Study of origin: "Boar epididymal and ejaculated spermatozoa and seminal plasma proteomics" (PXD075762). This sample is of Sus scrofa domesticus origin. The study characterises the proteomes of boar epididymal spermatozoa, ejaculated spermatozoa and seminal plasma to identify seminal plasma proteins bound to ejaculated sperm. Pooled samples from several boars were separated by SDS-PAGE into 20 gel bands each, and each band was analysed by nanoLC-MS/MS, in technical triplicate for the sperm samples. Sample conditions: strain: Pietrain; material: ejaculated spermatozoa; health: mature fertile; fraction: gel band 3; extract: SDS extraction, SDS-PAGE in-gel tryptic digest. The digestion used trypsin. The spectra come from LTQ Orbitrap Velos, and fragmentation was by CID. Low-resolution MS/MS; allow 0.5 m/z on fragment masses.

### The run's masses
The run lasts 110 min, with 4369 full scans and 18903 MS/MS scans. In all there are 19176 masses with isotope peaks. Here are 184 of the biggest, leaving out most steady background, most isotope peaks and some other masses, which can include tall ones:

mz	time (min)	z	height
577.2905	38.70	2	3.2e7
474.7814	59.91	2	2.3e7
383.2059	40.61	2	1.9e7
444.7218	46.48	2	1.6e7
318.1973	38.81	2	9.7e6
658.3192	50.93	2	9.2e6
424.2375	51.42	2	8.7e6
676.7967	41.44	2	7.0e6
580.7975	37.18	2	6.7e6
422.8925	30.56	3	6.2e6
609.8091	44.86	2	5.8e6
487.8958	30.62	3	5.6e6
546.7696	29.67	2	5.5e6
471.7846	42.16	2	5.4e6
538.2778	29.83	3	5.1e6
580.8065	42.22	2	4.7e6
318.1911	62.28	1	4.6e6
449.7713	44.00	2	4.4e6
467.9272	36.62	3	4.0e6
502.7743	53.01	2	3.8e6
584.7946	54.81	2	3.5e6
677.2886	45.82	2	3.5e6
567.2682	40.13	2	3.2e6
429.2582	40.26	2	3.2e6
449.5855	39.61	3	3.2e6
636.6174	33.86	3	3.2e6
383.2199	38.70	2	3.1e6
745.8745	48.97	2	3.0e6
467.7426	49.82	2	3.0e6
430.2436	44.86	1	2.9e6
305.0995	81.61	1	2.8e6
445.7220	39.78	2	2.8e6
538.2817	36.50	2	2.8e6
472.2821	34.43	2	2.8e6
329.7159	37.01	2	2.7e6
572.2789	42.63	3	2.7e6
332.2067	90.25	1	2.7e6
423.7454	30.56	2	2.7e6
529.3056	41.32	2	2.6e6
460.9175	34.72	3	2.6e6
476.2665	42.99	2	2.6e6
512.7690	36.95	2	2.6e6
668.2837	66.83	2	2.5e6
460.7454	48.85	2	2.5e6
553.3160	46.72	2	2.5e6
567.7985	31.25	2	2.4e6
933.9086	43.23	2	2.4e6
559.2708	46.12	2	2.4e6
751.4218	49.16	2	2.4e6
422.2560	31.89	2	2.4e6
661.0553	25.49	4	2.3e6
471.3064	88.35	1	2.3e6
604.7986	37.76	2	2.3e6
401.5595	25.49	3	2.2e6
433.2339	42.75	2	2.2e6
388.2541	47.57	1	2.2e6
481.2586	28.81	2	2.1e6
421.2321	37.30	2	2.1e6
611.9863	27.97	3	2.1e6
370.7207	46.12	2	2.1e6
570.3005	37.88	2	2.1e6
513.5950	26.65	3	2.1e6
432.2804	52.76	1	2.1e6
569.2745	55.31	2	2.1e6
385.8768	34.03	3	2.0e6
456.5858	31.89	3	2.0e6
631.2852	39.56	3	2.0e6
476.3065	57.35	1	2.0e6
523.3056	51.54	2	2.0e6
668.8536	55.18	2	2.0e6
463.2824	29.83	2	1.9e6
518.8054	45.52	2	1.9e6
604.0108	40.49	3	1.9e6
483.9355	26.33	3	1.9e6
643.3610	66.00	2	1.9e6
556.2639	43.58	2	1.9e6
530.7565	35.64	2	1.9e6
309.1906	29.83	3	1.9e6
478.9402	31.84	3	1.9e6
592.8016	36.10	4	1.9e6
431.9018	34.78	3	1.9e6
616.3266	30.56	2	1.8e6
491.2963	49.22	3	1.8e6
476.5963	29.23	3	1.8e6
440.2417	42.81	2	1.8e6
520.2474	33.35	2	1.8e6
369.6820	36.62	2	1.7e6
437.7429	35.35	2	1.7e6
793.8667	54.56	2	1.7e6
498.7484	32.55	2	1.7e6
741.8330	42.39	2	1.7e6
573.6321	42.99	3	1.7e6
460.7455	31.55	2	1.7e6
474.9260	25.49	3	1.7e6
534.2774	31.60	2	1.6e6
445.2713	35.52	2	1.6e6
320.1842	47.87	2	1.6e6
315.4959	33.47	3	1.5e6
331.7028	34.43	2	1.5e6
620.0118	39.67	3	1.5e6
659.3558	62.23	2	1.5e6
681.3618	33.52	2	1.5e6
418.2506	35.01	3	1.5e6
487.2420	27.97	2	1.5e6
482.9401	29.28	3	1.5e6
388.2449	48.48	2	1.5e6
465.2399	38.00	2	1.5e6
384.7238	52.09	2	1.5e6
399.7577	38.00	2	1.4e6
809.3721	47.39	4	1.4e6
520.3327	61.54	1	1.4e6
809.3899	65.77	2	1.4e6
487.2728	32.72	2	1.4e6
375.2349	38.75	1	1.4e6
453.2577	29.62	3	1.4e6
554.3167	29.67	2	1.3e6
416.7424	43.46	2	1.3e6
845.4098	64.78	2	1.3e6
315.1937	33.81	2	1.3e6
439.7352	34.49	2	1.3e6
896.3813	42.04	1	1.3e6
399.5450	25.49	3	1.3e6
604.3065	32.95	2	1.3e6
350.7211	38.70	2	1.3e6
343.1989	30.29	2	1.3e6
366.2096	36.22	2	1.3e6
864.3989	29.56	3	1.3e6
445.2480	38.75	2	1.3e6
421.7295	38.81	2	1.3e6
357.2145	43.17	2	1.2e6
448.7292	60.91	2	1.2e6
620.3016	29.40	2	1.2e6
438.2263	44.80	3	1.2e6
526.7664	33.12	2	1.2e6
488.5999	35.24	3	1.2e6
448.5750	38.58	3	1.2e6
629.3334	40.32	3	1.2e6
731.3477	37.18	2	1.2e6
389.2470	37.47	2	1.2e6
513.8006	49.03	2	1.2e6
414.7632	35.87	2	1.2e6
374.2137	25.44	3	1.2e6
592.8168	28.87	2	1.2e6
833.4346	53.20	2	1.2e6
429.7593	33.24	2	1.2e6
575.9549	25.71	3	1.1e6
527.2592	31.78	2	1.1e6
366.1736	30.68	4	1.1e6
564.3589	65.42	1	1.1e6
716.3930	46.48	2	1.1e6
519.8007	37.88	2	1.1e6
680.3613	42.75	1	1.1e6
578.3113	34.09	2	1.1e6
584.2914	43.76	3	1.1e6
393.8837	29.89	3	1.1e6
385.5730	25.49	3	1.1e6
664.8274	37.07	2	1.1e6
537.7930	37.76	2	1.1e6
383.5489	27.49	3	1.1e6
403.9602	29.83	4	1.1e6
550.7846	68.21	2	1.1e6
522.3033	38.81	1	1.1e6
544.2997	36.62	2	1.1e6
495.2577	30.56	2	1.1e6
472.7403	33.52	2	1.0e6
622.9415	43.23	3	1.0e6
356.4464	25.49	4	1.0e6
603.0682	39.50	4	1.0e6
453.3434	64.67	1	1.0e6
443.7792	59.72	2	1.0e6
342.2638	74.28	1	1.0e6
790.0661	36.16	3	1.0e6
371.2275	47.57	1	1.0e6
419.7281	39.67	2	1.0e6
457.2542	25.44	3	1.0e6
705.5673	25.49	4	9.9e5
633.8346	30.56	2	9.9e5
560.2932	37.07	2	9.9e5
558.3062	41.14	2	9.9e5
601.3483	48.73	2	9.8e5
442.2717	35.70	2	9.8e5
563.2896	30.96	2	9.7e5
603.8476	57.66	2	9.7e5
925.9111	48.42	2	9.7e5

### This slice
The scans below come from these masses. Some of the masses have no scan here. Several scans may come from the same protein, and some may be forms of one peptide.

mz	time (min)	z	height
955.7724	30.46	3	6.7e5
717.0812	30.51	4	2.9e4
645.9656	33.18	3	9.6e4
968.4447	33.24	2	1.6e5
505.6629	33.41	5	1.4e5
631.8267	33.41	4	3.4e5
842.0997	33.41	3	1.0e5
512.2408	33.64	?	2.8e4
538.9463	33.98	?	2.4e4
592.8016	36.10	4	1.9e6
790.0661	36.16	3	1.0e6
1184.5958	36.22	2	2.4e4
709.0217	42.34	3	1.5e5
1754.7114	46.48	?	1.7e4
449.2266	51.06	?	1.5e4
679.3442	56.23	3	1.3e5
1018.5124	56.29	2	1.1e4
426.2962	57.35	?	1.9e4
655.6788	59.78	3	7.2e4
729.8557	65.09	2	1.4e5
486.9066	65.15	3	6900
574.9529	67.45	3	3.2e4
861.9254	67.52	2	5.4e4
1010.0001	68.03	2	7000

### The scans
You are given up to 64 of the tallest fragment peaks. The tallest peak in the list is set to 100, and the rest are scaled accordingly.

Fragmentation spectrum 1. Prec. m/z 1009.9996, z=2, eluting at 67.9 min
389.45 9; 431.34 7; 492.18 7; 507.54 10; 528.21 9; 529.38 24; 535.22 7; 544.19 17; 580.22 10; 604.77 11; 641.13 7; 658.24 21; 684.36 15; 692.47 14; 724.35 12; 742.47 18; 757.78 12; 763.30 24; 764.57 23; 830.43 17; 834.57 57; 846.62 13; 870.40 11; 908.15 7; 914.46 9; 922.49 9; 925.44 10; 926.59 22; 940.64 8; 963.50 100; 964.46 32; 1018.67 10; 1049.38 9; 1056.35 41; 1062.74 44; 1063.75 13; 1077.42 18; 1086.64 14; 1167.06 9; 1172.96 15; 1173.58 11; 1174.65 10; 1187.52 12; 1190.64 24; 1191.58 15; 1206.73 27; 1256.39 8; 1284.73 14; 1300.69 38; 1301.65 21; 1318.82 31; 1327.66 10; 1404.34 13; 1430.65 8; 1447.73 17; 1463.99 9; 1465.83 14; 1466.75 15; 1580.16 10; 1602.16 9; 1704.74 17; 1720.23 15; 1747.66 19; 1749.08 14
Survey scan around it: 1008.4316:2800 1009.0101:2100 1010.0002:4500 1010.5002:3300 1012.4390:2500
Marked peaks: [(529.38, "y4"), (692.47, "y5 +Y"), (763.30, "y6 +A"), (834.57, "y7 +A"), (963.50, "y8 +E"), (1062.74, "y9 +V"), (1190.64, "y10 +Q"), (1318.82, "y11 +Q"), (1465.83, "y12 +F"), (1056.35, "b10"), (1256.39, "b12 +EA"), (1327.66, "b13 +A"), (1173.58, "y10-NH3"), (1447.73, "y12-H2O"), (684.36, "b7-NH3"), (940.64, "b9-NH3"), (964.46, "y8 isotope"), (1063.75, "y9 isotope"), (1174.65, "y10-NH3 isotope"), (1191.58, "y10 isotope"), (1466.75, "y12 isotope")]
Leading candidate: [Gln->pyro-Glu]-QGKGSLFQQVEAAYQEPR
P(correct): 0.99
Could also be: none close
Protein: Radial spoke head 6 homolog A (RSPH6A, A0A287AGL6)

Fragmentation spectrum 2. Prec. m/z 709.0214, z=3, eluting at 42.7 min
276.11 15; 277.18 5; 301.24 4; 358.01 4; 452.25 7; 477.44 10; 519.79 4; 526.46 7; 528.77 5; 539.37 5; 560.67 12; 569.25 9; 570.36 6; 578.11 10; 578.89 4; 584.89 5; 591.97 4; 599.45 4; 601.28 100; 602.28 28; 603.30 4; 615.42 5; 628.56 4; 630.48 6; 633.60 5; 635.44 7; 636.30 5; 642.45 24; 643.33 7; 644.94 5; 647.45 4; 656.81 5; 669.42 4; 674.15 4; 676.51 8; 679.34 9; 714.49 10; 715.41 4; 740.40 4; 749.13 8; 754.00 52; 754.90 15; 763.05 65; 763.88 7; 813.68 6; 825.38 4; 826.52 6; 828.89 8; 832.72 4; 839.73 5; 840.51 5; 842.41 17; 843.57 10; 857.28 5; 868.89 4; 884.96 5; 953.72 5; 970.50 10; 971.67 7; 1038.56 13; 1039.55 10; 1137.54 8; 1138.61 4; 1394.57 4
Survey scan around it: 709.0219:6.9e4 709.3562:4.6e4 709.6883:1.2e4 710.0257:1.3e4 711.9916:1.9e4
Marked peaks: [(276.11, "y2 +TR"), (601.28, "y5 +PLD"), (301.24, "y5++"), (714.49, "y6 +I"), (842.41, "y7 +Q"), (970.50, "y8 +Q"), (828.89, "y15++"), (528.77, "b10++"), (578.11, "b11++ +V"), (642.45, "b12++ +Q"), (763.05, "b14++ +QI"), (825.38, "y7-NH3"), (452.25, "b4-H2O"), (1137.54, "b11-H2O"), (569.25, "b11-H2O++"), (1394.57, "b13-NH3"), (754.00, "b14-H2O++"), (602.28, "y5 isotope"), (715.41, "y6 isotope"), (843.57, "y7 isotope"), (971.67, "y8 isotope"), (1138.61, "b11-H2O isotope")]
Leading candidate: EPSRPSASDEVQQIPLDTR
P(correct): 0.90
Could also be: none close
Protein: Radial spoke head 6 homolog A (RSPH6A, A0A287AGL6)

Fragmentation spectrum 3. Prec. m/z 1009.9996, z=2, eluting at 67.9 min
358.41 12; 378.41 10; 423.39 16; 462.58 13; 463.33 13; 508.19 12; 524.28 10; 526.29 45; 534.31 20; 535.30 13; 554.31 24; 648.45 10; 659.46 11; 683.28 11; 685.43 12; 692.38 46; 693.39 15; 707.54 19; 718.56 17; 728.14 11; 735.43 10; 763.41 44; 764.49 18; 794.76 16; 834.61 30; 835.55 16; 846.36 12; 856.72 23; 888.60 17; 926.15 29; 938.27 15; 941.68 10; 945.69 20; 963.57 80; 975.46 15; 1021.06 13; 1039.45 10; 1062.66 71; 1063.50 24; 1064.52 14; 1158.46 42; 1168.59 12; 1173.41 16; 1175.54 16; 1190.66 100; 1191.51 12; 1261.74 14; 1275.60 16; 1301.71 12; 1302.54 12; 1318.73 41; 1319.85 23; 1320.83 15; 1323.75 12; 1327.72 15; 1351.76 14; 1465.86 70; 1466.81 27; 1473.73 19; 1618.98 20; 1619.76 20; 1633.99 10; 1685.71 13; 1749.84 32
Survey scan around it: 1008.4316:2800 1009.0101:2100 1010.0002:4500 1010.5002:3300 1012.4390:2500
The same precursor as scan 1 and at about the same time. Recurring here: that scan's y5, y6, y7, y8, y9, y10, y11 and y12.
Marked peaks: [(692.38, "y5"), (763.41, "y6 +A"), (834.61, "y7 +A"), (963.57, "y8 +E"), (1062.66, "y9 +V"), (1190.66, "y10 +Q"), (1318.73, "y11 +Q"), (1465.86, "y12 +F"), (926.15, "y16++"), (554.31, "b6"), (1327.72, "b13"), (1618.98, "b15 +YQ"), (1301.71, "y11-NH3"), (423.39, "b5-H2O"), (683.28, "b7-H2O"), (1168.59, "b11-NH3"), (1473.73, "b14-NH3"), (526.29, "a6"), (693.39, "y5 isotope"), (764.49, "y6 isotope"), (835.55, "y7 isotope"), (1063.50, "y9 isotope"), (1191.51, "y10 isotope"), (1319.85, "y11 isotope"), (1466.81, "y12 isotope")]
Leading candidate: [Gln->pyro-Glu]-QGKGSLFQQVEAAYQEPR
P(correct): 0.99
Could also be: none close
Protein: Radial spoke head 6 homolog A (RSPH6A, A0A287AGL6)

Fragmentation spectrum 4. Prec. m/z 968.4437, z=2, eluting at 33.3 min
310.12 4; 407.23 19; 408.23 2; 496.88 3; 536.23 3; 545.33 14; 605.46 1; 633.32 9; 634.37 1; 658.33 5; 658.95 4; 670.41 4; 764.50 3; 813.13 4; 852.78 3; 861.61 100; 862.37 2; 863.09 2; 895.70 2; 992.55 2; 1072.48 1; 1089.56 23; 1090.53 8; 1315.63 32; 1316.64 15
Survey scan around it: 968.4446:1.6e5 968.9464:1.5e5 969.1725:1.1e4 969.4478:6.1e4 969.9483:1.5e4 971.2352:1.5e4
Marked peaks: [(670.41, "y6"), (992.55, "y9 +PPQ"), (496.88, "y9++"), (1089.56, "y10 +P"), (545.33, "y10++"), (1315.63, "y12 +PE"), (658.33, "y12++"), (764.50, "y14++ +PD"), (813.13, "y15++ +P"), (861.61, "y16++ +P"), (1072.48, "y10-NH3"), (536.23, "y10-H2O++"), (1090.53, "y10 isotope"), (1316.64, "y12 isotope")]
Leading candidate: [Acetyl]-GDPPPDPEPPPQPSSSHR
P(correct): 0.90
Could also be: none close
Protein: Radial spoke head 6 homolog A (RSPH6A, A0A287AGL6)

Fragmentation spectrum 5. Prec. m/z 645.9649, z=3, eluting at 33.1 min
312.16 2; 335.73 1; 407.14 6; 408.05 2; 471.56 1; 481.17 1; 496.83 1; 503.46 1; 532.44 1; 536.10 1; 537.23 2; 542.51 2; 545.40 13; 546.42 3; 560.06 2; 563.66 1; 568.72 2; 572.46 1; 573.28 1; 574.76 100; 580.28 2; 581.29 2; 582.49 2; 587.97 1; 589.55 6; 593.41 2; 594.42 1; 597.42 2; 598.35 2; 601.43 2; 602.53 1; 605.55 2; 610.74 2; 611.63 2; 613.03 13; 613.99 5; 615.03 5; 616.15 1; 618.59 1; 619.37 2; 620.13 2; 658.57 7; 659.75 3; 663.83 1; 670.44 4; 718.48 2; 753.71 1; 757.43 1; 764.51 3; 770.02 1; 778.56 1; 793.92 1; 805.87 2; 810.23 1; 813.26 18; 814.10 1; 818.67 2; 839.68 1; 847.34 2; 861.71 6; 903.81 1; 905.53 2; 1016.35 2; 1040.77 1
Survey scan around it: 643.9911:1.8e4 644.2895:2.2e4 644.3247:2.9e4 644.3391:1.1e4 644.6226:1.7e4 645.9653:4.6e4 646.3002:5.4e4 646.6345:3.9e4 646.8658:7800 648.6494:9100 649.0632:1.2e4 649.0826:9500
The same neutral mass as scan 4, in a different charge state and at about the same time. Shared peaks include that scan's y6, y10++, y12++, y14++ and y16++.
Marked peaks: [(670.44, "y6"), (545.40, "y10++"), (407.14, "y11+++ +E"), (658.57, "y12++ +P"), (764.51, "y14++ +PD"), (542.51, "y15+++ +P"), (861.71, "y16++ +P"), (574.76, "y16+++"), (613.03, "y17+++ +D"), (718.48, "b7"), (847.34, "b8 +E"), (813.26, "y15++ or b16++")]
Leading candidate: [Acetyl]-GDPPPDPEPPPQPSSSHR
P(correct): 0.99
Could also be: none close
Protein: Radial spoke head 6 homolog A (RSPH6A, A0A287AGL6)

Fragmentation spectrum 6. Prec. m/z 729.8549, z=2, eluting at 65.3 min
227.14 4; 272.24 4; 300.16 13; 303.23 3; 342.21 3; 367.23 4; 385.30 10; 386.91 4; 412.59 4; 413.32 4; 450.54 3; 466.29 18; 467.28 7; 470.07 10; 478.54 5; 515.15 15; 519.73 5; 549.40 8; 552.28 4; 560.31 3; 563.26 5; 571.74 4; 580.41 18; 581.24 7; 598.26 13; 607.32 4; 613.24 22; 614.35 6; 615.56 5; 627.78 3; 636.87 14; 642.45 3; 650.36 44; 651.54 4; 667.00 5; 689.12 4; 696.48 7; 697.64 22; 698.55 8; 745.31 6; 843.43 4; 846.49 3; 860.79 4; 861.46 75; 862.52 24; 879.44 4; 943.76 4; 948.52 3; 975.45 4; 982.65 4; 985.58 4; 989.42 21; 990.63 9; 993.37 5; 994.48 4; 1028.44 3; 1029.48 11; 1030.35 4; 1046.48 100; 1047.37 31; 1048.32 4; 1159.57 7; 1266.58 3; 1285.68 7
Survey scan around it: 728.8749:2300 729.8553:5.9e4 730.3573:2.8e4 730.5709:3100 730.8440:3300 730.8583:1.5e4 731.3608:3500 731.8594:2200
Marked peaks: [(303.23, "y2 +QR"), (466.29, "y3 +Y"), (613.24, "y4 +M[Oxidation]"), (861.46, "y6 +FT"), (989.42, "y7 +Q"), (1046.48, "y8 +G"), (1159.57, "y9 +L"), (636.87, "y10++ +L"), (300.16, "b3 +ADL"), (413.32, "b4 +L"), (470.07, "b5 +G"), (598.26, "b6 +Q"), (745.31, "b7 +F"), (846.49, "b8 +T"), (993.37, "b9 +M[Oxidation]"), (843.43, "y6-H2O"), (1028.44, "y8-H2O"), (1029.48, "y8-NH3"), (975.45, "b9-H2O"), (1266.58, "b11-H2O"), (272.24, "a3"), (385.30, "a4"), (580.41, "y9++ or b6-H2O"), (467.28, "y3 isotope"), (614.35, "y4 isotope"), (862.52, "y6 isotope"), (994.48, "b9 isotope"), (1030.35, "y8-NH3 isotope"), (1047.37, "y8 isotope")]
Leading candidate: ADLLGQFTM[Oxidation]YQR
P(correct): 0.99
Could also be: none close
Protein: Radial spoke head 6 homolog A (RSPH6A, A0A287AGL6)

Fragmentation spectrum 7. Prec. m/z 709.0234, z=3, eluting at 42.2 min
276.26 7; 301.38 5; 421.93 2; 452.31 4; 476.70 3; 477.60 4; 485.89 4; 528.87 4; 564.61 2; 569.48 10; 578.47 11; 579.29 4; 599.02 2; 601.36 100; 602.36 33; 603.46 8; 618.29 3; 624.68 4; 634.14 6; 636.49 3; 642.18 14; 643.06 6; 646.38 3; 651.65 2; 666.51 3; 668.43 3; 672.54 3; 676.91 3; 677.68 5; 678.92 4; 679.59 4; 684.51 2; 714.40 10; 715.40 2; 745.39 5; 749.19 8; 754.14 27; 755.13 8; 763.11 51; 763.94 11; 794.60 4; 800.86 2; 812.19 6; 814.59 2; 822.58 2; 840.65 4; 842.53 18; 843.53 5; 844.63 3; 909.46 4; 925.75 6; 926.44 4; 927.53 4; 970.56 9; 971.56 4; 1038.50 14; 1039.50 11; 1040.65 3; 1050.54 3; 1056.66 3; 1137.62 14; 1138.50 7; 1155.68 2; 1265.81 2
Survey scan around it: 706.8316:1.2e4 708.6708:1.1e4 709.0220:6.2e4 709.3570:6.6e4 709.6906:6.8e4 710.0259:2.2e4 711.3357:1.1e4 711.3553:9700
Same precursor as scan 2 and at about the same time. Shared peaks include that scan's b11++, b12++, b14++, y2, y5, y6, y7 and y8.
Marked peaks: [(276.26, "y2 +TR"), (601.36, "y5 +PLD"), (714.40, "y6 +I"), (842.53, "y7 +Q"), (970.56, "y8 +Q"), (927.53, "b9"), (528.87, "b10++ +E"), (1155.68, "b11 +V"), (578.47, "b11++"), (642.18, "b12++ +Q"), (763.11, "b14++ +QI"), (452.31, "b4-H2O"), (909.46, "b9-H2O"), (1038.50, "b10-H2O"), (1137.62, "b11-H2O"), (569.48, "b11-H2O++"), (754.14, "b14-H2O++"), (602.36, "y5 isotope"), (715.40, "y6 isotope"), (843.53, "y7 isotope"), (971.56, "y8 isotope"), (1039.50, "b10-H2O isotope")]
Leading candidate: EPSRPSASDEVQQIPLDTR
P(correct): 0.90
Could also be: none close
Protein: Radial spoke head 6 homolog A (RSPH6A, A0A287AGL6)

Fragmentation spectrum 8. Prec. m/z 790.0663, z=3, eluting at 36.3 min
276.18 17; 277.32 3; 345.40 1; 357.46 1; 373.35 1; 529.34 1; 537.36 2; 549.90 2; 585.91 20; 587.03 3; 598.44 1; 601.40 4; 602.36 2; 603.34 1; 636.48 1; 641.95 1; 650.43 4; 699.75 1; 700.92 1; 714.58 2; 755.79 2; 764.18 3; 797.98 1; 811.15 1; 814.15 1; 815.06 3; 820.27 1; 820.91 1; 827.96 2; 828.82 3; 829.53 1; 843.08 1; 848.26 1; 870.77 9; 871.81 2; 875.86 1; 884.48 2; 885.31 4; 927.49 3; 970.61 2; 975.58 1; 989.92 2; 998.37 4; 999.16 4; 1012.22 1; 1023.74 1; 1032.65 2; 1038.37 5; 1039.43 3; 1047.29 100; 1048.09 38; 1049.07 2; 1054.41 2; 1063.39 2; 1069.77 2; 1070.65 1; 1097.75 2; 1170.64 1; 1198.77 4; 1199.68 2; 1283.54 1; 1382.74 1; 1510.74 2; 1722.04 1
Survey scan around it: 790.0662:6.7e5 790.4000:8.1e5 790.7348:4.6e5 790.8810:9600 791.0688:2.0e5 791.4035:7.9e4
Against scan 7, this peptide measures about 243.13 Da heavier. The peaks in common include that scan's y2 and y5. Moved by the same mass, divided by the ion's charge: that scan's b10++ to 650.43 (b12++ here), b12++ to 764.18 (b14++ here).
Marked peaks: [(276.18, "y2 +TR"), (601.40, "y5 +PLD"), (1198.77, "y10"), (828.82, "y15++"), (998.37, "y18++ +PSR"), (585.91, "b11++"), (650.43, "b12++ +E"), (764.18, "b14++ +VQ"), (827.96, "b15++ +Q"), (1047.29, "b19++"), (602.36, "y5 isotope"), (1199.68, "y10 isotope")]
Leading candidate: SREPSRPSASDEVQQIPLDTR
P(correct): 0.99
Could also be: none close
Protein: Radial spoke head 6 homolog A (RSPH6A, A0A287AGL6)

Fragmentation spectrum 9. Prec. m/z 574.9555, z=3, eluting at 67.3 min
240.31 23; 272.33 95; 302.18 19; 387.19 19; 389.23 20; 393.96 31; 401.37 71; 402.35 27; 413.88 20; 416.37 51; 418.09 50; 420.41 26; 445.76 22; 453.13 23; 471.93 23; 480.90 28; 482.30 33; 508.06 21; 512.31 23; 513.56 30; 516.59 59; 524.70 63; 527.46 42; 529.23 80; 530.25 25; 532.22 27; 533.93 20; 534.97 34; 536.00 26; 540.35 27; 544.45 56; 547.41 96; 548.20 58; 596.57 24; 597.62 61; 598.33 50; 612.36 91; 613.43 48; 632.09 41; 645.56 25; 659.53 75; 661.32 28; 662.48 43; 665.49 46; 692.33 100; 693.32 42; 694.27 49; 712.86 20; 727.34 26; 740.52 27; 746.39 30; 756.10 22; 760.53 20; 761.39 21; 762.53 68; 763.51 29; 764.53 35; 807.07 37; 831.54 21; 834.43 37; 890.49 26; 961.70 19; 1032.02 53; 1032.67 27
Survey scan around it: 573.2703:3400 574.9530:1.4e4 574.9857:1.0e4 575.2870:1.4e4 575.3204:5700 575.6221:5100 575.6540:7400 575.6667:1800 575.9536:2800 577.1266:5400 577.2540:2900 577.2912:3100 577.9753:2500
Compared with scan 1, the neutral mass is about 296.14 Da lighter. Shared peaks include scan 1's y4, y5 and y7. Moved by the same mass: that scan's b10 to 760.53 (b7 here).
Marked peaks: [(272.33, "y2 +PR"), (401.37, "y3 +E"), (529.23, "y4 +Q"), (692.33, "y5 +Y"), (834.43, "y7 +AA"), (418.09, "y7++"), (482.30, "y8++ +E"), (532.22, "y9++ +V"), (661.32, "b6"), (760.53, "b7 +V"), (480.90, "b9++ +EA"), (516.59, "b10++ +A"), (512.31, "y4-NH3"), (746.39, "y6-NH3"), (387.19, "b4-H2O"), (471.93, "b9-H2O++"), (402.35, "y3 isotope"), (530.25, "y4 isotope"), (693.32, "y5 isotope")]
Leading candidate: GSLFQQVEAAYQEPR
P(correct): 0.99
Could also be: none close
Protein: Radial spoke head 6 homolog A (RSPH6A, A0A287AGL6)

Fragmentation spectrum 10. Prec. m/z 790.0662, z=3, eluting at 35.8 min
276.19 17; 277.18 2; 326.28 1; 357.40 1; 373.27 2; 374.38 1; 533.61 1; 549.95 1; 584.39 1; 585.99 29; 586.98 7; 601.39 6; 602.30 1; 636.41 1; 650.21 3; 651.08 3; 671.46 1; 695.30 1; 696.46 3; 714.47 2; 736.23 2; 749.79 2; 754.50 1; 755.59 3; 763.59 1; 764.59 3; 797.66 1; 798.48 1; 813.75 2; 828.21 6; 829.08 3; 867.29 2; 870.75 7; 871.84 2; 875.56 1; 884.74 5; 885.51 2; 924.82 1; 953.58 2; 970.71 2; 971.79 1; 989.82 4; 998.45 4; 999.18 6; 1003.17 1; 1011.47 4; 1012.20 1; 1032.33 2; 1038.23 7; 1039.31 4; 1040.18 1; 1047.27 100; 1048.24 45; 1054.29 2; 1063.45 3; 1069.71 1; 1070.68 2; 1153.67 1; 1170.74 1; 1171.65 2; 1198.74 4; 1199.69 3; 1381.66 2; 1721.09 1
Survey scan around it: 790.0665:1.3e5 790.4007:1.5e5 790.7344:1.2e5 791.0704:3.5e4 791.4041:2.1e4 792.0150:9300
The same precursor as scan 8 and at about the same time. The peaks in common include scan 8's b11++, b12++, b15++, b19++, y2, y5, y10 and y18++.
Marked peaks: [(276.19, "y2 +TR"), (601.39, "y5 +PLD"), (714.47, "y6 +I"), (970.71, "y8 +QQ"), (1198.74, "y10 +EV"), (998.45, "y18++"), (1063.45, "y19++ +E"), (585.99, "b11++"), (650.21, "b12++ +E"), (828.21, "b15++ +VQQ"), (884.74, "b16++ +I"), (1047.27, "b19++ +PLD"), (1038.23, "b19-H2O++"), (602.30, "y5 isotope"), (971.79, "y8 isotope"), (1199.69, "y10 isotope")]
Leading candidate: SREPSRPSASDEVQQIPLDTR
P(correct): 0.99
Could also be: none close
Protein: Radial spoke head 6 homolog A (RSPH6A, A0A287AGL6)

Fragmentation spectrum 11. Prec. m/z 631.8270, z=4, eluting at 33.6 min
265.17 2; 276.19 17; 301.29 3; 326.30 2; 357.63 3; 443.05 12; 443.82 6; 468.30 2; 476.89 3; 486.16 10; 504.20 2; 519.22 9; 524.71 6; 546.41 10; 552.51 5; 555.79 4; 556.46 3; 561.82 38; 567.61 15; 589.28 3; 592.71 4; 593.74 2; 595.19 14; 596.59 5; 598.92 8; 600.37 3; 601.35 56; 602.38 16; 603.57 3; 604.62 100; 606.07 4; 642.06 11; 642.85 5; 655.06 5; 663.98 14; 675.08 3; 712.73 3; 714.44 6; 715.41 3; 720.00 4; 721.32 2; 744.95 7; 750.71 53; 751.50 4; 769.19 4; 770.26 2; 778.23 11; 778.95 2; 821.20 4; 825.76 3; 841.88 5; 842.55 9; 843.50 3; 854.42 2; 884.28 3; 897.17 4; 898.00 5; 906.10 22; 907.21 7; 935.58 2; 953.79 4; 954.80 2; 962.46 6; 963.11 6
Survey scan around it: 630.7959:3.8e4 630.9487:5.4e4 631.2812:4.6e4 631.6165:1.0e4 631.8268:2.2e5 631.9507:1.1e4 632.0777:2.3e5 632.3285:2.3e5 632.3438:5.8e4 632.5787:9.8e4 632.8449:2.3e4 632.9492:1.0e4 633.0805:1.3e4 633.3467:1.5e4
Relative to scan 8, the neutral mass is about 156.10 Da heavier. The peaks in common include that scan's y2 and y5. Moved by the same mass, divided by the ion's charge: that scan's b11++ to 663.98 (b12++ here), b15++ to 906.10 (b16++ here).
Marked peaks: [(276.19, "y2 +TR"), (504.20, "y4 +LD"), (601.35, "y5 +P"), (714.44, "y6 +I"), (842.55, "y7 +Q"), (663.98, "b12++"), (443.05, "b12+++"), (778.23, "b14++ +EV"), (519.22, "b14+++"), (561.82, "b15+++ +Q"), (906.10, "b16++ +Q"), (604.62, "b16+++"), (642.06, "b17+++ +I"), (750.71, "b20+++ +PLD"), (602.38, "y5 isotope"), (715.41, "y6 isotope"), (843.50, "y7 isotope")]
Leading candidate: RSREPSRPSASDEVQQIPLDTR
P(correct): 0.90
Could also be: none close
Protein: Radial spoke head 6 homolog A (RSPH6A, A0A287AGL6)

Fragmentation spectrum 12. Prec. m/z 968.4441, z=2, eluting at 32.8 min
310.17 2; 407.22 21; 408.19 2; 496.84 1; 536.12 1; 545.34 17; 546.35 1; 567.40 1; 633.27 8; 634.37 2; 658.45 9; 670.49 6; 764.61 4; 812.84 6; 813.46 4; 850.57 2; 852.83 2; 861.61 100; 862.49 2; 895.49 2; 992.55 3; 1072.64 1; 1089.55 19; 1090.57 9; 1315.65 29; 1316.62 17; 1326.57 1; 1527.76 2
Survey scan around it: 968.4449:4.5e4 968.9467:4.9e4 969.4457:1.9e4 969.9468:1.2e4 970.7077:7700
The same neutral mass as scan 5, at another charge and at about the same time. The peaks in common include that scan's y6, y10++, y12++, y14++ and y16++.
Marked peaks: [(670.49, "y6"), (895.49, "y8 +PQ"), (992.55, "y9 +P"), (1089.55, "y10 +P"), (545.34, "y10++"), (1315.65, "y12 +PE"), (658.45, "y12++"), (1527.76, "y14 +PD"), (764.61, "y14++"), (812.84, "y15++ +P"), (861.61, "y16++ +P"), (1090.57, "y10 isotope"), (1316.62, "y12 isotope")]
Leading candidate: [Acetyl]-GDPPPDPEPPPQPSSSHR
P(correct): 0.90
Could also be: none close
Protein: Radial spoke head 6 homolog A (RSPH6A, A0A287AGL6)

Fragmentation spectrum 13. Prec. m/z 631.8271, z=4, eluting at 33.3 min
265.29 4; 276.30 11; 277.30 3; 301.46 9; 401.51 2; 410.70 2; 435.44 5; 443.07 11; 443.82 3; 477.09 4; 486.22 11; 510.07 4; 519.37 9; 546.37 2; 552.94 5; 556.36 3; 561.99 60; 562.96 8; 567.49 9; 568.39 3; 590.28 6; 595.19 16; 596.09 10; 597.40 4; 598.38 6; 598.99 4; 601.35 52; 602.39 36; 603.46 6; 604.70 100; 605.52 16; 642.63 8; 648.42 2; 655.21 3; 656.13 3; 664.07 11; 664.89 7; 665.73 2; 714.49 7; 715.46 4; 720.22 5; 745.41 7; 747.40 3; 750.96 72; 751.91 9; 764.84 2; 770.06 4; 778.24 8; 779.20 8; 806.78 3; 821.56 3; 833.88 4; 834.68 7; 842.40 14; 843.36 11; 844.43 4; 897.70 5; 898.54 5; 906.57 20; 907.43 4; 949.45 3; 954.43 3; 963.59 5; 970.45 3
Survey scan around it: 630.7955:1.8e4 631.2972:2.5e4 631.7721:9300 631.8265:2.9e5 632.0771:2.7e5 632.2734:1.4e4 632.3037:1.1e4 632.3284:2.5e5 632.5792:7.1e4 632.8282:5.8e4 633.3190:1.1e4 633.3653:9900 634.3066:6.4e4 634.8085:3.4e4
The same precursor as scan 11 and at about the same time. Shared peaks include that scan's b12++, b12+++, b14++, b15+++, y2, y5, y6 and y7.
Marked peaks: [(276.30, "y2 +TR"), (601.35, "y5 +PLD"), (301.46, "y5++"), (714.49, "y6 +I"), (842.40, "y7 +Q"), (970.45, "y8 +Q"), (664.07, "b12++"), (443.07, "b12+++"), (778.24, "b14++ +EV"), (561.99, "b15+++ +Q"), (604.70, "b16+++ or y16+++")]
Leading candidate: RSREPSRPSASDEVQQIPLDTR
P(correct): 0.90
Could also be: none close
Protein: Radial spoke head 6 homolog A (RSPH6A, A0A287AGL6)

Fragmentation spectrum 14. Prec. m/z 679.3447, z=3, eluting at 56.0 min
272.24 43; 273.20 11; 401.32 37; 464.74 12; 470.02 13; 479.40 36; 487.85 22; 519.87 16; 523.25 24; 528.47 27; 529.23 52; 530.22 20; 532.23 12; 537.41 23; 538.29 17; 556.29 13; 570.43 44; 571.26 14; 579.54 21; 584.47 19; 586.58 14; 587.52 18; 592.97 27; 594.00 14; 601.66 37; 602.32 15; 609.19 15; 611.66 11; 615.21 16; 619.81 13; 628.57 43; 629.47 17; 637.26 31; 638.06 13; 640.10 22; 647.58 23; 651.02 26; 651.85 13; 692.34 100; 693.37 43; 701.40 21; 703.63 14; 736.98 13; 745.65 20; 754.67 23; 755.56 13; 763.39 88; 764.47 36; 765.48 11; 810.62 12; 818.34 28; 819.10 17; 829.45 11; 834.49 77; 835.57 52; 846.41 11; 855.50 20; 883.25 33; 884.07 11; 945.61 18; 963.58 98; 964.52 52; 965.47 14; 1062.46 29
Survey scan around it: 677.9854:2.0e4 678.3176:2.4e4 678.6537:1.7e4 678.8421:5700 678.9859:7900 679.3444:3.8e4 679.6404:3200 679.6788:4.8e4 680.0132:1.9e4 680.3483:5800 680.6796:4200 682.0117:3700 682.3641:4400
Relative to scan 1, this peptide measures about 17.03 Da heavier. Shared peaks include that scan's y4, y5, y6, y7, y8 and y9.
Marked peaks: [(272.24, "y2 +PR"), (401.32, "y3 +E"), (529.23, "y4 +Q"), (692.34, "y5 +Y"), (763.39, "y6 +A"), (834.49, "y7 +A"), (963.58, "y8 +E"), (1062.46, "y9 +V"), (846.41, "b8"), (487.85, "b9++ +Q"), (537.41, "b10++ +V"), (601.66, "b11++ +E"), (637.26, "b12++ +A"), (754.67, "b14++ +AY"), (883.25, "b16++ +QE"), (701.40, "b7-NH3"), (829.45, "b8-NH3"), (592.97, "b11-H2O++"), (628.57, "b12-H2O++"), (530.22, "y4 isotope"), (693.37, "y5 isotope"), (764.47, "y6 isotope"), (835.57, "y7 isotope"), (964.52, "y8 isotope")]
Leading candidate: QGKGSLFQQVEAAYQEPR
P(correct): 0.99
Could also be: none close
Protein: Radial spoke head 6 homolog A (RSPH6A, A0A287AGL6)

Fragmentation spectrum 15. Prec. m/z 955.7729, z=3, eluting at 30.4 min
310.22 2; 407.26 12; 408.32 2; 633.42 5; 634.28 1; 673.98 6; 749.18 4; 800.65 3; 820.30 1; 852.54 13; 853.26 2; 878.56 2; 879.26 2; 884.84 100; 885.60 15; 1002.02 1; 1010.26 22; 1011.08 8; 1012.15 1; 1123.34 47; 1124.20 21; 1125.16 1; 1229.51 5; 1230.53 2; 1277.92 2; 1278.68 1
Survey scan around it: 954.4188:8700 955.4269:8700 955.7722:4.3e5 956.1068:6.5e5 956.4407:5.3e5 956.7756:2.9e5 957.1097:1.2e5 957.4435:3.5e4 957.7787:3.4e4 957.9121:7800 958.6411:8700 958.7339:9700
Against scan 12, this peptide measures about 929.42 Da heavier. Moved by the same mass, divided by the ion's charge: scan 12's y10++ to 1010.26 (y18++ here), y12++ to 1123.34 (y20++ here), y14++ to 1229.51 (y22++ here).
Marked peaks: [(800.65, "y14++"), (1010.26, "y18++"), (1123.34, "y20++ +PE"), (749.18, "y20+++"), (1229.51, "y22++ +PD"), (852.54, "y23+++ +P"), (884.84, "y24+++ +P"), (878.56, "y24-H2O+++")]
Leading candidate: [Acetyl]-GDPPPDPEPPPQPSSSHRDSQVSEQR
P(correct): 0.60
Could also be: none close
Protein: Radial spoke head 6 homolog A (RSPH6A, A0A287AGL6), if the peptide is right

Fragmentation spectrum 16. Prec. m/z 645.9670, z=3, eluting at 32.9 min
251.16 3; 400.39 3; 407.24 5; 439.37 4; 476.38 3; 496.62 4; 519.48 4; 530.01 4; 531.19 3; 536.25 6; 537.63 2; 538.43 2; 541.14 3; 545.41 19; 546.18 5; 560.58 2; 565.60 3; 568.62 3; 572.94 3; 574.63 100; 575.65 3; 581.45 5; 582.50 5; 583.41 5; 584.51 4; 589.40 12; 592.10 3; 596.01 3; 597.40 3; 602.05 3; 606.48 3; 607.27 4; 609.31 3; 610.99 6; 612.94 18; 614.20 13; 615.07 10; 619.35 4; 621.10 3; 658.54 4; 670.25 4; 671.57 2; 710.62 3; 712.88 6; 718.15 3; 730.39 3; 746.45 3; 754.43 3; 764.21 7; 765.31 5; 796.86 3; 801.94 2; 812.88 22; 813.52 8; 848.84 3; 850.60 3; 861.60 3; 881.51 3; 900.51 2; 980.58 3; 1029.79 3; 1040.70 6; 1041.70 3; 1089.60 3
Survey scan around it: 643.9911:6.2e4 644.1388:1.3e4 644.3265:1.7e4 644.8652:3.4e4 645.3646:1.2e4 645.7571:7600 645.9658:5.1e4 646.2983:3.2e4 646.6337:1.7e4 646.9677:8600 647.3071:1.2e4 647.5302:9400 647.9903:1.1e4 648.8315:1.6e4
Same neutral mass as scan 12, in a different charge state and at about the same time. Recurring here: scan 12's y6, y10, y10++ and y16++.
Marked peaks: [(670.25, "y6"), (1089.60, "y10"), (545.41, "y10++"), (861.60, "y16++"), (574.63, "y16+++"), (612.94, "y17+++ +D"), (812.88, "y15++ or b16++")]
Leading candidate: [Acetyl]-GDPPPDPEPPPQPSSSHR
P(correct): 0.99
Could also be: none close
Protein: Radial spoke head 6 homolog A (RSPH6A, A0A287AGL6)

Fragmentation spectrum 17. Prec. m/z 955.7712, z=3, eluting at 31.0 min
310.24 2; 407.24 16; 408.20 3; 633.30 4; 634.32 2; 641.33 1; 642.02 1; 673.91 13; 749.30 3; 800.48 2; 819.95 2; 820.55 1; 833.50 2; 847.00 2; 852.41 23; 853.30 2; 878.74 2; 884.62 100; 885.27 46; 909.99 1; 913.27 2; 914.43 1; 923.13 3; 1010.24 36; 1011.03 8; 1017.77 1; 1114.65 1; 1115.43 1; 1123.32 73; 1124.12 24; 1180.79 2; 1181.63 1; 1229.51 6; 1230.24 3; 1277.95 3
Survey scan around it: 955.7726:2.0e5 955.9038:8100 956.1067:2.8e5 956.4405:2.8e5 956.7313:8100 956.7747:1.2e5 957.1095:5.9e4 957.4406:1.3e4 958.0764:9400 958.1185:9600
Against scan 16, this peptide measures about 929.41 Da heavier. Moved by the same mass, divided by the ion's charge: scan 16's y10++ to 1010.24 (y18++ here), y16+++ to 884.62 (y24+++ here), y17+++ to 923.13 (y25+++ here).
Marked peaks: [(913.27, "y16++"), (1010.24, "y18++ +PP"), (1123.32, "y20++ +PE"), (749.30, "y20+++"), (1229.51, "y22++ +PD"), (819.95, "y22+++"), (1277.95, "y23++ +P"), (852.41, "y23+++"), (884.62, "y24+++ +P"), (923.13, "y25+++ +D")]
Leading candidate: [Acetyl]-GDPPPDPEPPPQPSSSHRDSQVSEQR
P(correct): 0.90
Could also be: none close
Protein: Radial spoke head 6 homolog A (RSPH6A, A0A287AGL6)

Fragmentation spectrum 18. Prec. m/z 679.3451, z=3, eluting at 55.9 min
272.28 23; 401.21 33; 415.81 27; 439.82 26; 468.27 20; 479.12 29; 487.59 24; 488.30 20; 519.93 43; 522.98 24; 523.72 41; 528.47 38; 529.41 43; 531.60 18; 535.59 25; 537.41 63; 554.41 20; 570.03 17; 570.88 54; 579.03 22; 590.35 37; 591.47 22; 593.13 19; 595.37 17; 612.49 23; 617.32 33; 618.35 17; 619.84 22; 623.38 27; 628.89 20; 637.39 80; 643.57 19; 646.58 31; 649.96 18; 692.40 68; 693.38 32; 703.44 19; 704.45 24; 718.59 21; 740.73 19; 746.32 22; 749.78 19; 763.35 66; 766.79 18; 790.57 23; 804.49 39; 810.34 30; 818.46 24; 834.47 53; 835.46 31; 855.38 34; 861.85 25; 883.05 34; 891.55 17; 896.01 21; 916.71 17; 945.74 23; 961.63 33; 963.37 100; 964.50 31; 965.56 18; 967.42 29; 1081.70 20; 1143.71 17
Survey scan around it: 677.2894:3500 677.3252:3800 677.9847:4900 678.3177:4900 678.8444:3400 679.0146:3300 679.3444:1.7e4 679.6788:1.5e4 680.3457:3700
The same precursor as scan 14 and at about the same time. Recurring here: scan 14's b16++, y2, y3, y4, y5, y6, y7 and y8.
Marked peaks: [(272.28, "y2 +PR"), (401.21, "y3 +E"), (529.41, "y4 +Q"), (692.40, "y5 +Y"), (763.35, "y6 +A"), (834.47, "y7 +A"), (963.37, "y8 +E"), (861.85, "y15++"), (537.41, "b10++"), (637.39, "b12++ +EA"), (883.05, "b16++"), (528.47, "b10-H2O++"), (818.46, "b15++ or a8"), (693.38, "y5 isotope"), (835.46, "y7 isotope"), (964.50, "y8 isotope")]
Leading candidate: QGKGSLFQQVEAAYQEPR
P(correct): 0.99
Could also be: none close
Protein: Radial spoke head 6 homolog A (RSPH6A, A0A287AGL6)

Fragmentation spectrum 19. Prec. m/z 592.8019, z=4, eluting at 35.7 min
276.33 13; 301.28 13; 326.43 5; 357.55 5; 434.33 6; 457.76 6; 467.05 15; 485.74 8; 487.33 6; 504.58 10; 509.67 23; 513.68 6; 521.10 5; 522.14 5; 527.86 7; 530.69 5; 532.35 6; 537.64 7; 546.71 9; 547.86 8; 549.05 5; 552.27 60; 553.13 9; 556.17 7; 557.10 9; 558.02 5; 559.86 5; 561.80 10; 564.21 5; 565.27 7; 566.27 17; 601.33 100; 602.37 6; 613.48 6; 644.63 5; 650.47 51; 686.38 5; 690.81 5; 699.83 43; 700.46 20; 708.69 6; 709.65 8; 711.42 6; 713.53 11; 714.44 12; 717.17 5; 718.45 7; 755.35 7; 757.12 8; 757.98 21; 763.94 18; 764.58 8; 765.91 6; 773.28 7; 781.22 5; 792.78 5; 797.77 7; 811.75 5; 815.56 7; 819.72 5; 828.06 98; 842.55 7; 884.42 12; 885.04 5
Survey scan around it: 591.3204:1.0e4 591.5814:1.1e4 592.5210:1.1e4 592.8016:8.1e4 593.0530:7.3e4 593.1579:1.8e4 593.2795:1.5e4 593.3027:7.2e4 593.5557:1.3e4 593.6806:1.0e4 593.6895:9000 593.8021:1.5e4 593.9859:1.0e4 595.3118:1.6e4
The same neutral mass as scan 8, at another charge. The peaks in common include scan 8's b12++, b14++, b15++, y2 and y5.
Marked peaks: [(276.33, "y2 +TR"), (504.58, "y4 +LD"), (601.33, "y5 +P"), (301.28, "y5++"), (714.44, "y6 +I"), (842.55, "y7 +Q"), (713.53, "b6"), (650.47, "b12++"), (699.83, "b13++ +V"), (467.05, "b13+++"), (763.94, "b14++ +Q"), (828.06, "b15++ +Q"), (552.27, "b15+++"), (884.42, "b16++ +I"), (602.37, "y5 isotope")]
Leading candidate: SREPSRPSASDEVQQIPLDTR
P(correct): 0.99
Could also be: none close
Protein: Radial spoke head 6 homolog A (RSPH6A, A0A287AGL6)

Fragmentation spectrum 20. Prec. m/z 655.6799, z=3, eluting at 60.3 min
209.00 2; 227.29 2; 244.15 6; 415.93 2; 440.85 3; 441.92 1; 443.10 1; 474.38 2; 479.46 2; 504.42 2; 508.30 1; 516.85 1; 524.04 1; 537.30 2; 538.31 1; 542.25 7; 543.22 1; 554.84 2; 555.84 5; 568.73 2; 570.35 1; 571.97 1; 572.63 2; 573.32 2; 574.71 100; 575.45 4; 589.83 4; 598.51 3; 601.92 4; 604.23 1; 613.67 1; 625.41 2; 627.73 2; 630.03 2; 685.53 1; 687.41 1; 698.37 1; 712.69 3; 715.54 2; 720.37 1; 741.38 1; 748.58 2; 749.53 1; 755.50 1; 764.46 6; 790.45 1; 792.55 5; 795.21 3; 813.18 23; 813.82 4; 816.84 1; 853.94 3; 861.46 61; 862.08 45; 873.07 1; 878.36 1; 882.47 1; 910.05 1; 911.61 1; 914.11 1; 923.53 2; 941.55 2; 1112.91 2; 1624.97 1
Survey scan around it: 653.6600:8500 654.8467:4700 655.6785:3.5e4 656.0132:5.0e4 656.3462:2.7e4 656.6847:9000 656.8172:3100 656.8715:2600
Marked peaks: [(244.15, "y2 +PK"), (861.46, "y7"), (209.00, "b2 +HA"), (574.71, "b15+++")]
Leading candidate: HAGDQSPWKPYLEVLPK
P(correct): 0.99
Could also be: none close
Protein: SET domain-containing protein 4 (SETD4, A0A8D0MB69)

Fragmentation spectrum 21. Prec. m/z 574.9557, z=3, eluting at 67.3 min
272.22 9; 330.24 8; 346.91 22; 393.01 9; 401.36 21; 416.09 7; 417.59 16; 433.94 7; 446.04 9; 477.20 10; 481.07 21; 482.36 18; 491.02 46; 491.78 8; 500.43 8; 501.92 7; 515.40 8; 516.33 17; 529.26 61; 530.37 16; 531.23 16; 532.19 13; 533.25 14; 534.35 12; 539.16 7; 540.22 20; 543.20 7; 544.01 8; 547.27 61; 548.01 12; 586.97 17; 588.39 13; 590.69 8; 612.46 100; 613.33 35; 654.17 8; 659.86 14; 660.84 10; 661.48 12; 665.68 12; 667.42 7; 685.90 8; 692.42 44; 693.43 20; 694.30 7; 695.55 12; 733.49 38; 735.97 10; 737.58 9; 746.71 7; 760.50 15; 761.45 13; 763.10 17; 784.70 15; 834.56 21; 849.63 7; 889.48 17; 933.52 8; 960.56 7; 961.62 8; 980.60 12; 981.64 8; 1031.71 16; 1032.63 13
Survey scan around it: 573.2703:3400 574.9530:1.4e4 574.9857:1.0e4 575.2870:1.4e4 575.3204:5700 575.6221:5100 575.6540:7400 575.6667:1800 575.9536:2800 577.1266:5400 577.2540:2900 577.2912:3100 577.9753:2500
The same precursor as scan 9 and at about the same time. Shared peaks include that scan's b7, b9++, y2, y3, y4, y5, y7 and y8++.
Marked peaks: [(272.22, "y2 +PR"), (401.36, "y3 +E"), (529.26, "y4 +Q"), (692.42, "y5 +Y"), (346.91, "y5++"), (834.56, "y7 +AA"), (482.36, "y8++ +E"), (659.86, "y11++ +QQV"), (733.49, "y12++ +F"), (533.25, "b5"), (661.48, "b6 +Q"), (760.50, "b7 +V"), (889.48, "b8 +E"), (960.56, "b9 +A"), (481.07, "b9++"), (1031.71, "b10 +A"), (515.40, "b5-H2O"), (516.33, "b10++ or b5-NH3"), (530.37, "y4 isotope"), (693.43, "y5 isotope"), (1032.63, "b10 isotope")]
Leading candidate: GSLFQQVEAAYQEPR
P(correct): 0.99
Could also be: none close
Protein: Radial spoke head 6 homolog A (RSPH6A, A0A287AGL6)

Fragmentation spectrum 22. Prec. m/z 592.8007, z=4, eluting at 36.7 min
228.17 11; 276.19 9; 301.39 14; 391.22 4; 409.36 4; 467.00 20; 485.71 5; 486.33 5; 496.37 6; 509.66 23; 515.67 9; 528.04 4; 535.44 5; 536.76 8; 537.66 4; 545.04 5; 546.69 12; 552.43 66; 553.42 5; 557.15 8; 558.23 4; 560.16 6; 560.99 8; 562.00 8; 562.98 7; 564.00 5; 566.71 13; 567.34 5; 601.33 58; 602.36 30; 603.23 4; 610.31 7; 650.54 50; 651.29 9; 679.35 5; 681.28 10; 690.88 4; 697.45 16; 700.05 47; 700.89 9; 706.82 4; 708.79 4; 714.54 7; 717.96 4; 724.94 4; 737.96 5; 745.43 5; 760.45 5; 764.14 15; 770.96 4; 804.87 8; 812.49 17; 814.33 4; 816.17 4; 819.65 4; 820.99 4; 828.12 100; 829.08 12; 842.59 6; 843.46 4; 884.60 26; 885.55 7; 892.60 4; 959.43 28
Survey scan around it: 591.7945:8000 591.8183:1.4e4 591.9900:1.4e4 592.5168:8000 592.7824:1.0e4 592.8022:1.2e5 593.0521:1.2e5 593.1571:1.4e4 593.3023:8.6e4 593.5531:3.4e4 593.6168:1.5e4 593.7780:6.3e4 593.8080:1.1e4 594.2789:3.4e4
Same neutral mass as scan 10, at another charge. Recurring here: that scan's b12++, b15++, b16++, y2, y5 and y6.
Marked peaks: [(276.19, "y2 +TR"), (391.22, "y3 +D"), (601.33, "y5 +PL"), (301.39, "y5++"), (714.54, "y6 +I"), (842.59, "y7 +Q"), (557.15, "b5"), (650.54, "b12++"), (700.05, "b13++ +V"), (467.00, "b13+++"), (764.14, "b14++ +Q"), (509.66, "b14+++"), (828.12, "b15++ +Q"), (552.43, "b15+++"), (884.60, "b16++ +I"), (697.45, "y6-NH3"), (558.23, "b5 isotope"), (602.36, "y5 isotope"), (843.46, "y7 isotope")]
Leading candidate: SREPSRPSASDEVQQIPLDTR
P(correct): 0.99
Could also be: none close
Protein: Radial spoke head 6 homolog A (RSPH6A, A0A287AGL6)

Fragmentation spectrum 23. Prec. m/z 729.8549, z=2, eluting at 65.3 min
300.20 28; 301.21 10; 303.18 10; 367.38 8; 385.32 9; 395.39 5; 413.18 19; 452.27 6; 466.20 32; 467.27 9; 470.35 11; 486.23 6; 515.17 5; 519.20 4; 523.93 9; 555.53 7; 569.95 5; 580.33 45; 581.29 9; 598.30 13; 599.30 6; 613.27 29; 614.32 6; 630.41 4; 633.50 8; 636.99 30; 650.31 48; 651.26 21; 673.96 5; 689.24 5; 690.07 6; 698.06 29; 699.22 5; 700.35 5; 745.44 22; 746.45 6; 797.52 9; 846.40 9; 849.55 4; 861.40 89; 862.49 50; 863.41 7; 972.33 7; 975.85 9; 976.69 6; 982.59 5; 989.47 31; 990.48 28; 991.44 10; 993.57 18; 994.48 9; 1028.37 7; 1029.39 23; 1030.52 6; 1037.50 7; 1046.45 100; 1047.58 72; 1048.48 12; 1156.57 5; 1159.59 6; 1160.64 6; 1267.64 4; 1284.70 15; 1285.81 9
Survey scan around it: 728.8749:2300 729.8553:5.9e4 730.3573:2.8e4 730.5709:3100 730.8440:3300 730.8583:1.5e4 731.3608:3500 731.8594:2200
Same precursor as scan 6 and at about the same time. Shared peaks include scan 6's y2, y3, y4, y6, y7, y8, y9 and y10++.
Marked peaks: [(303.18, "y2 +QR"), (466.20, "y3 +Y"), (613.27, "y4 +M[Oxidation]"), (861.40, "y6 +FT"), (989.47, "y7 +Q"), (1046.45, "y8 +G"), (523.93, "y8++"), (1159.59, "y9 +L"), (636.99, "y10++ +L"), (300.20, "b3 +ADL"), (413.18, "b4 +L"), (470.35, "b5 +G"), (598.30, "b6 +Q"), (745.44, "b7 +F"), (846.40, "b8 +T"), (993.57, "b9 +M[Oxidation]"), (1156.57, "b10 +Y"), (1284.70, "b11 +Q"), (972.33, "y7-NH3"), (486.23, "y7-H2O++"), (1028.37, "y8-H2O"), (1029.39, "y8-NH3"), (452.27, "b5-H2O"), (1267.64, "b11-NH3"), (385.32, "a4"), (580.33, "y9++ or b6-H2O"), (467.27, "y3 isotope"), (599.30, "b6 isotope"), (614.32, "y4 isotope"), (746.45, "b7 isotope"), (862.49, "y6 isotope"), (994.48, "b9 isotope"), (1030.52, "y8-NH3 isotope"), (1047.58, "y8 isotope"), (1285.81, "b11 isotope")]
Leading candidate: ADLLGQFTM[Oxidation]YQR
P(correct): 0.99
Could also be: none close
Protein: Radial spoke head 6 homolog A (RSPH6A, A0A287AGL6)

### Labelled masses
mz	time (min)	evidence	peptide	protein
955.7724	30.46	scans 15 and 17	[Acetyl]-GDPPPDPEPPPQPSSSHRDSQVSEQR	RSPH6A
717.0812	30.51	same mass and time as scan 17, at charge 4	[Acetyl]-GDPPPDPEPPPQPSSSHRDSQVSEQR	RSPH6A
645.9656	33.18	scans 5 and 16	[Acetyl]-GDPPPDPEPPPQPSSSHR	RSPH6A
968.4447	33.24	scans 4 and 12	[Acetyl]-GDPPPDPEPPPQPSSSHR	RSPH6A
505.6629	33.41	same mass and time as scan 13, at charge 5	RSREPSRPSASDEVQQIPLDTR	RSPH6A
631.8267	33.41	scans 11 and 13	RSREPSRPSASDEVQQIPLDTR	RSPH6A
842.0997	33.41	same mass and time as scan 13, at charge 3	RSREPSRPSASDEVQQIPLDTR	RSPH6A
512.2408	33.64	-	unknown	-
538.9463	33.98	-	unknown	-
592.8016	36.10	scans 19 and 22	SREPSRPSASDEVQQIPLDTR	RSPH6A
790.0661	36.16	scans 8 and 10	SREPSRPSASDEVQQIPLDTR	RSPH6A
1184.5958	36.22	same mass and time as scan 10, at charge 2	SREPSRPSASDEVQQIPLDTR	RSPH6A
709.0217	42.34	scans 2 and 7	EPSRPSASDEVQQIPLDTR	RSPH6A
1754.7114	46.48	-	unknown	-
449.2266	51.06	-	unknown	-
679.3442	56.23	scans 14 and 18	QGKGSLFQQVEAAYQEPR	RSPH6A
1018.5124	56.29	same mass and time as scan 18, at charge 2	QGKGSLFQQVEAAYQEPR	RSPH6A
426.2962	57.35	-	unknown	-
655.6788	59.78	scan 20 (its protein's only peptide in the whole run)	HAGDQSPWKPYLEVLPK	SETD4 (rests on one peptide)
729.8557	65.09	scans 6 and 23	ADLLGQFTM[Oxidation]YQR	RSPH6A
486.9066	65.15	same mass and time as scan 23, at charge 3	ADLLGQFTM[Oxidation]YQR	RSPH6A
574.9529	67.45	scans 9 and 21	GSLFQQVEAAYQEPR	RSPH6A
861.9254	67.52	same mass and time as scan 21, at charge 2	GSLFQQVEAAYQEPR	RSPH6A
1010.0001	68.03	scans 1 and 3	[Gln->pyro-Glu]-QGKGSLFQQVEAAYQEPR	RSPH6A

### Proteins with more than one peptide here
- Scans 1, 2, 3, 4, 5, 6, 7, 8, 9, 10, 11, 12, 13, 14, 16, 17, 18, 19, 21, 22 and 23: 8 peptides of Radial spoke head 6 homolog A (RSPH6A, A0A287AGL6). These scans cover residues 2-27, 30-51 and 131-160 of its 725 residues. Scan 15 may belong here too.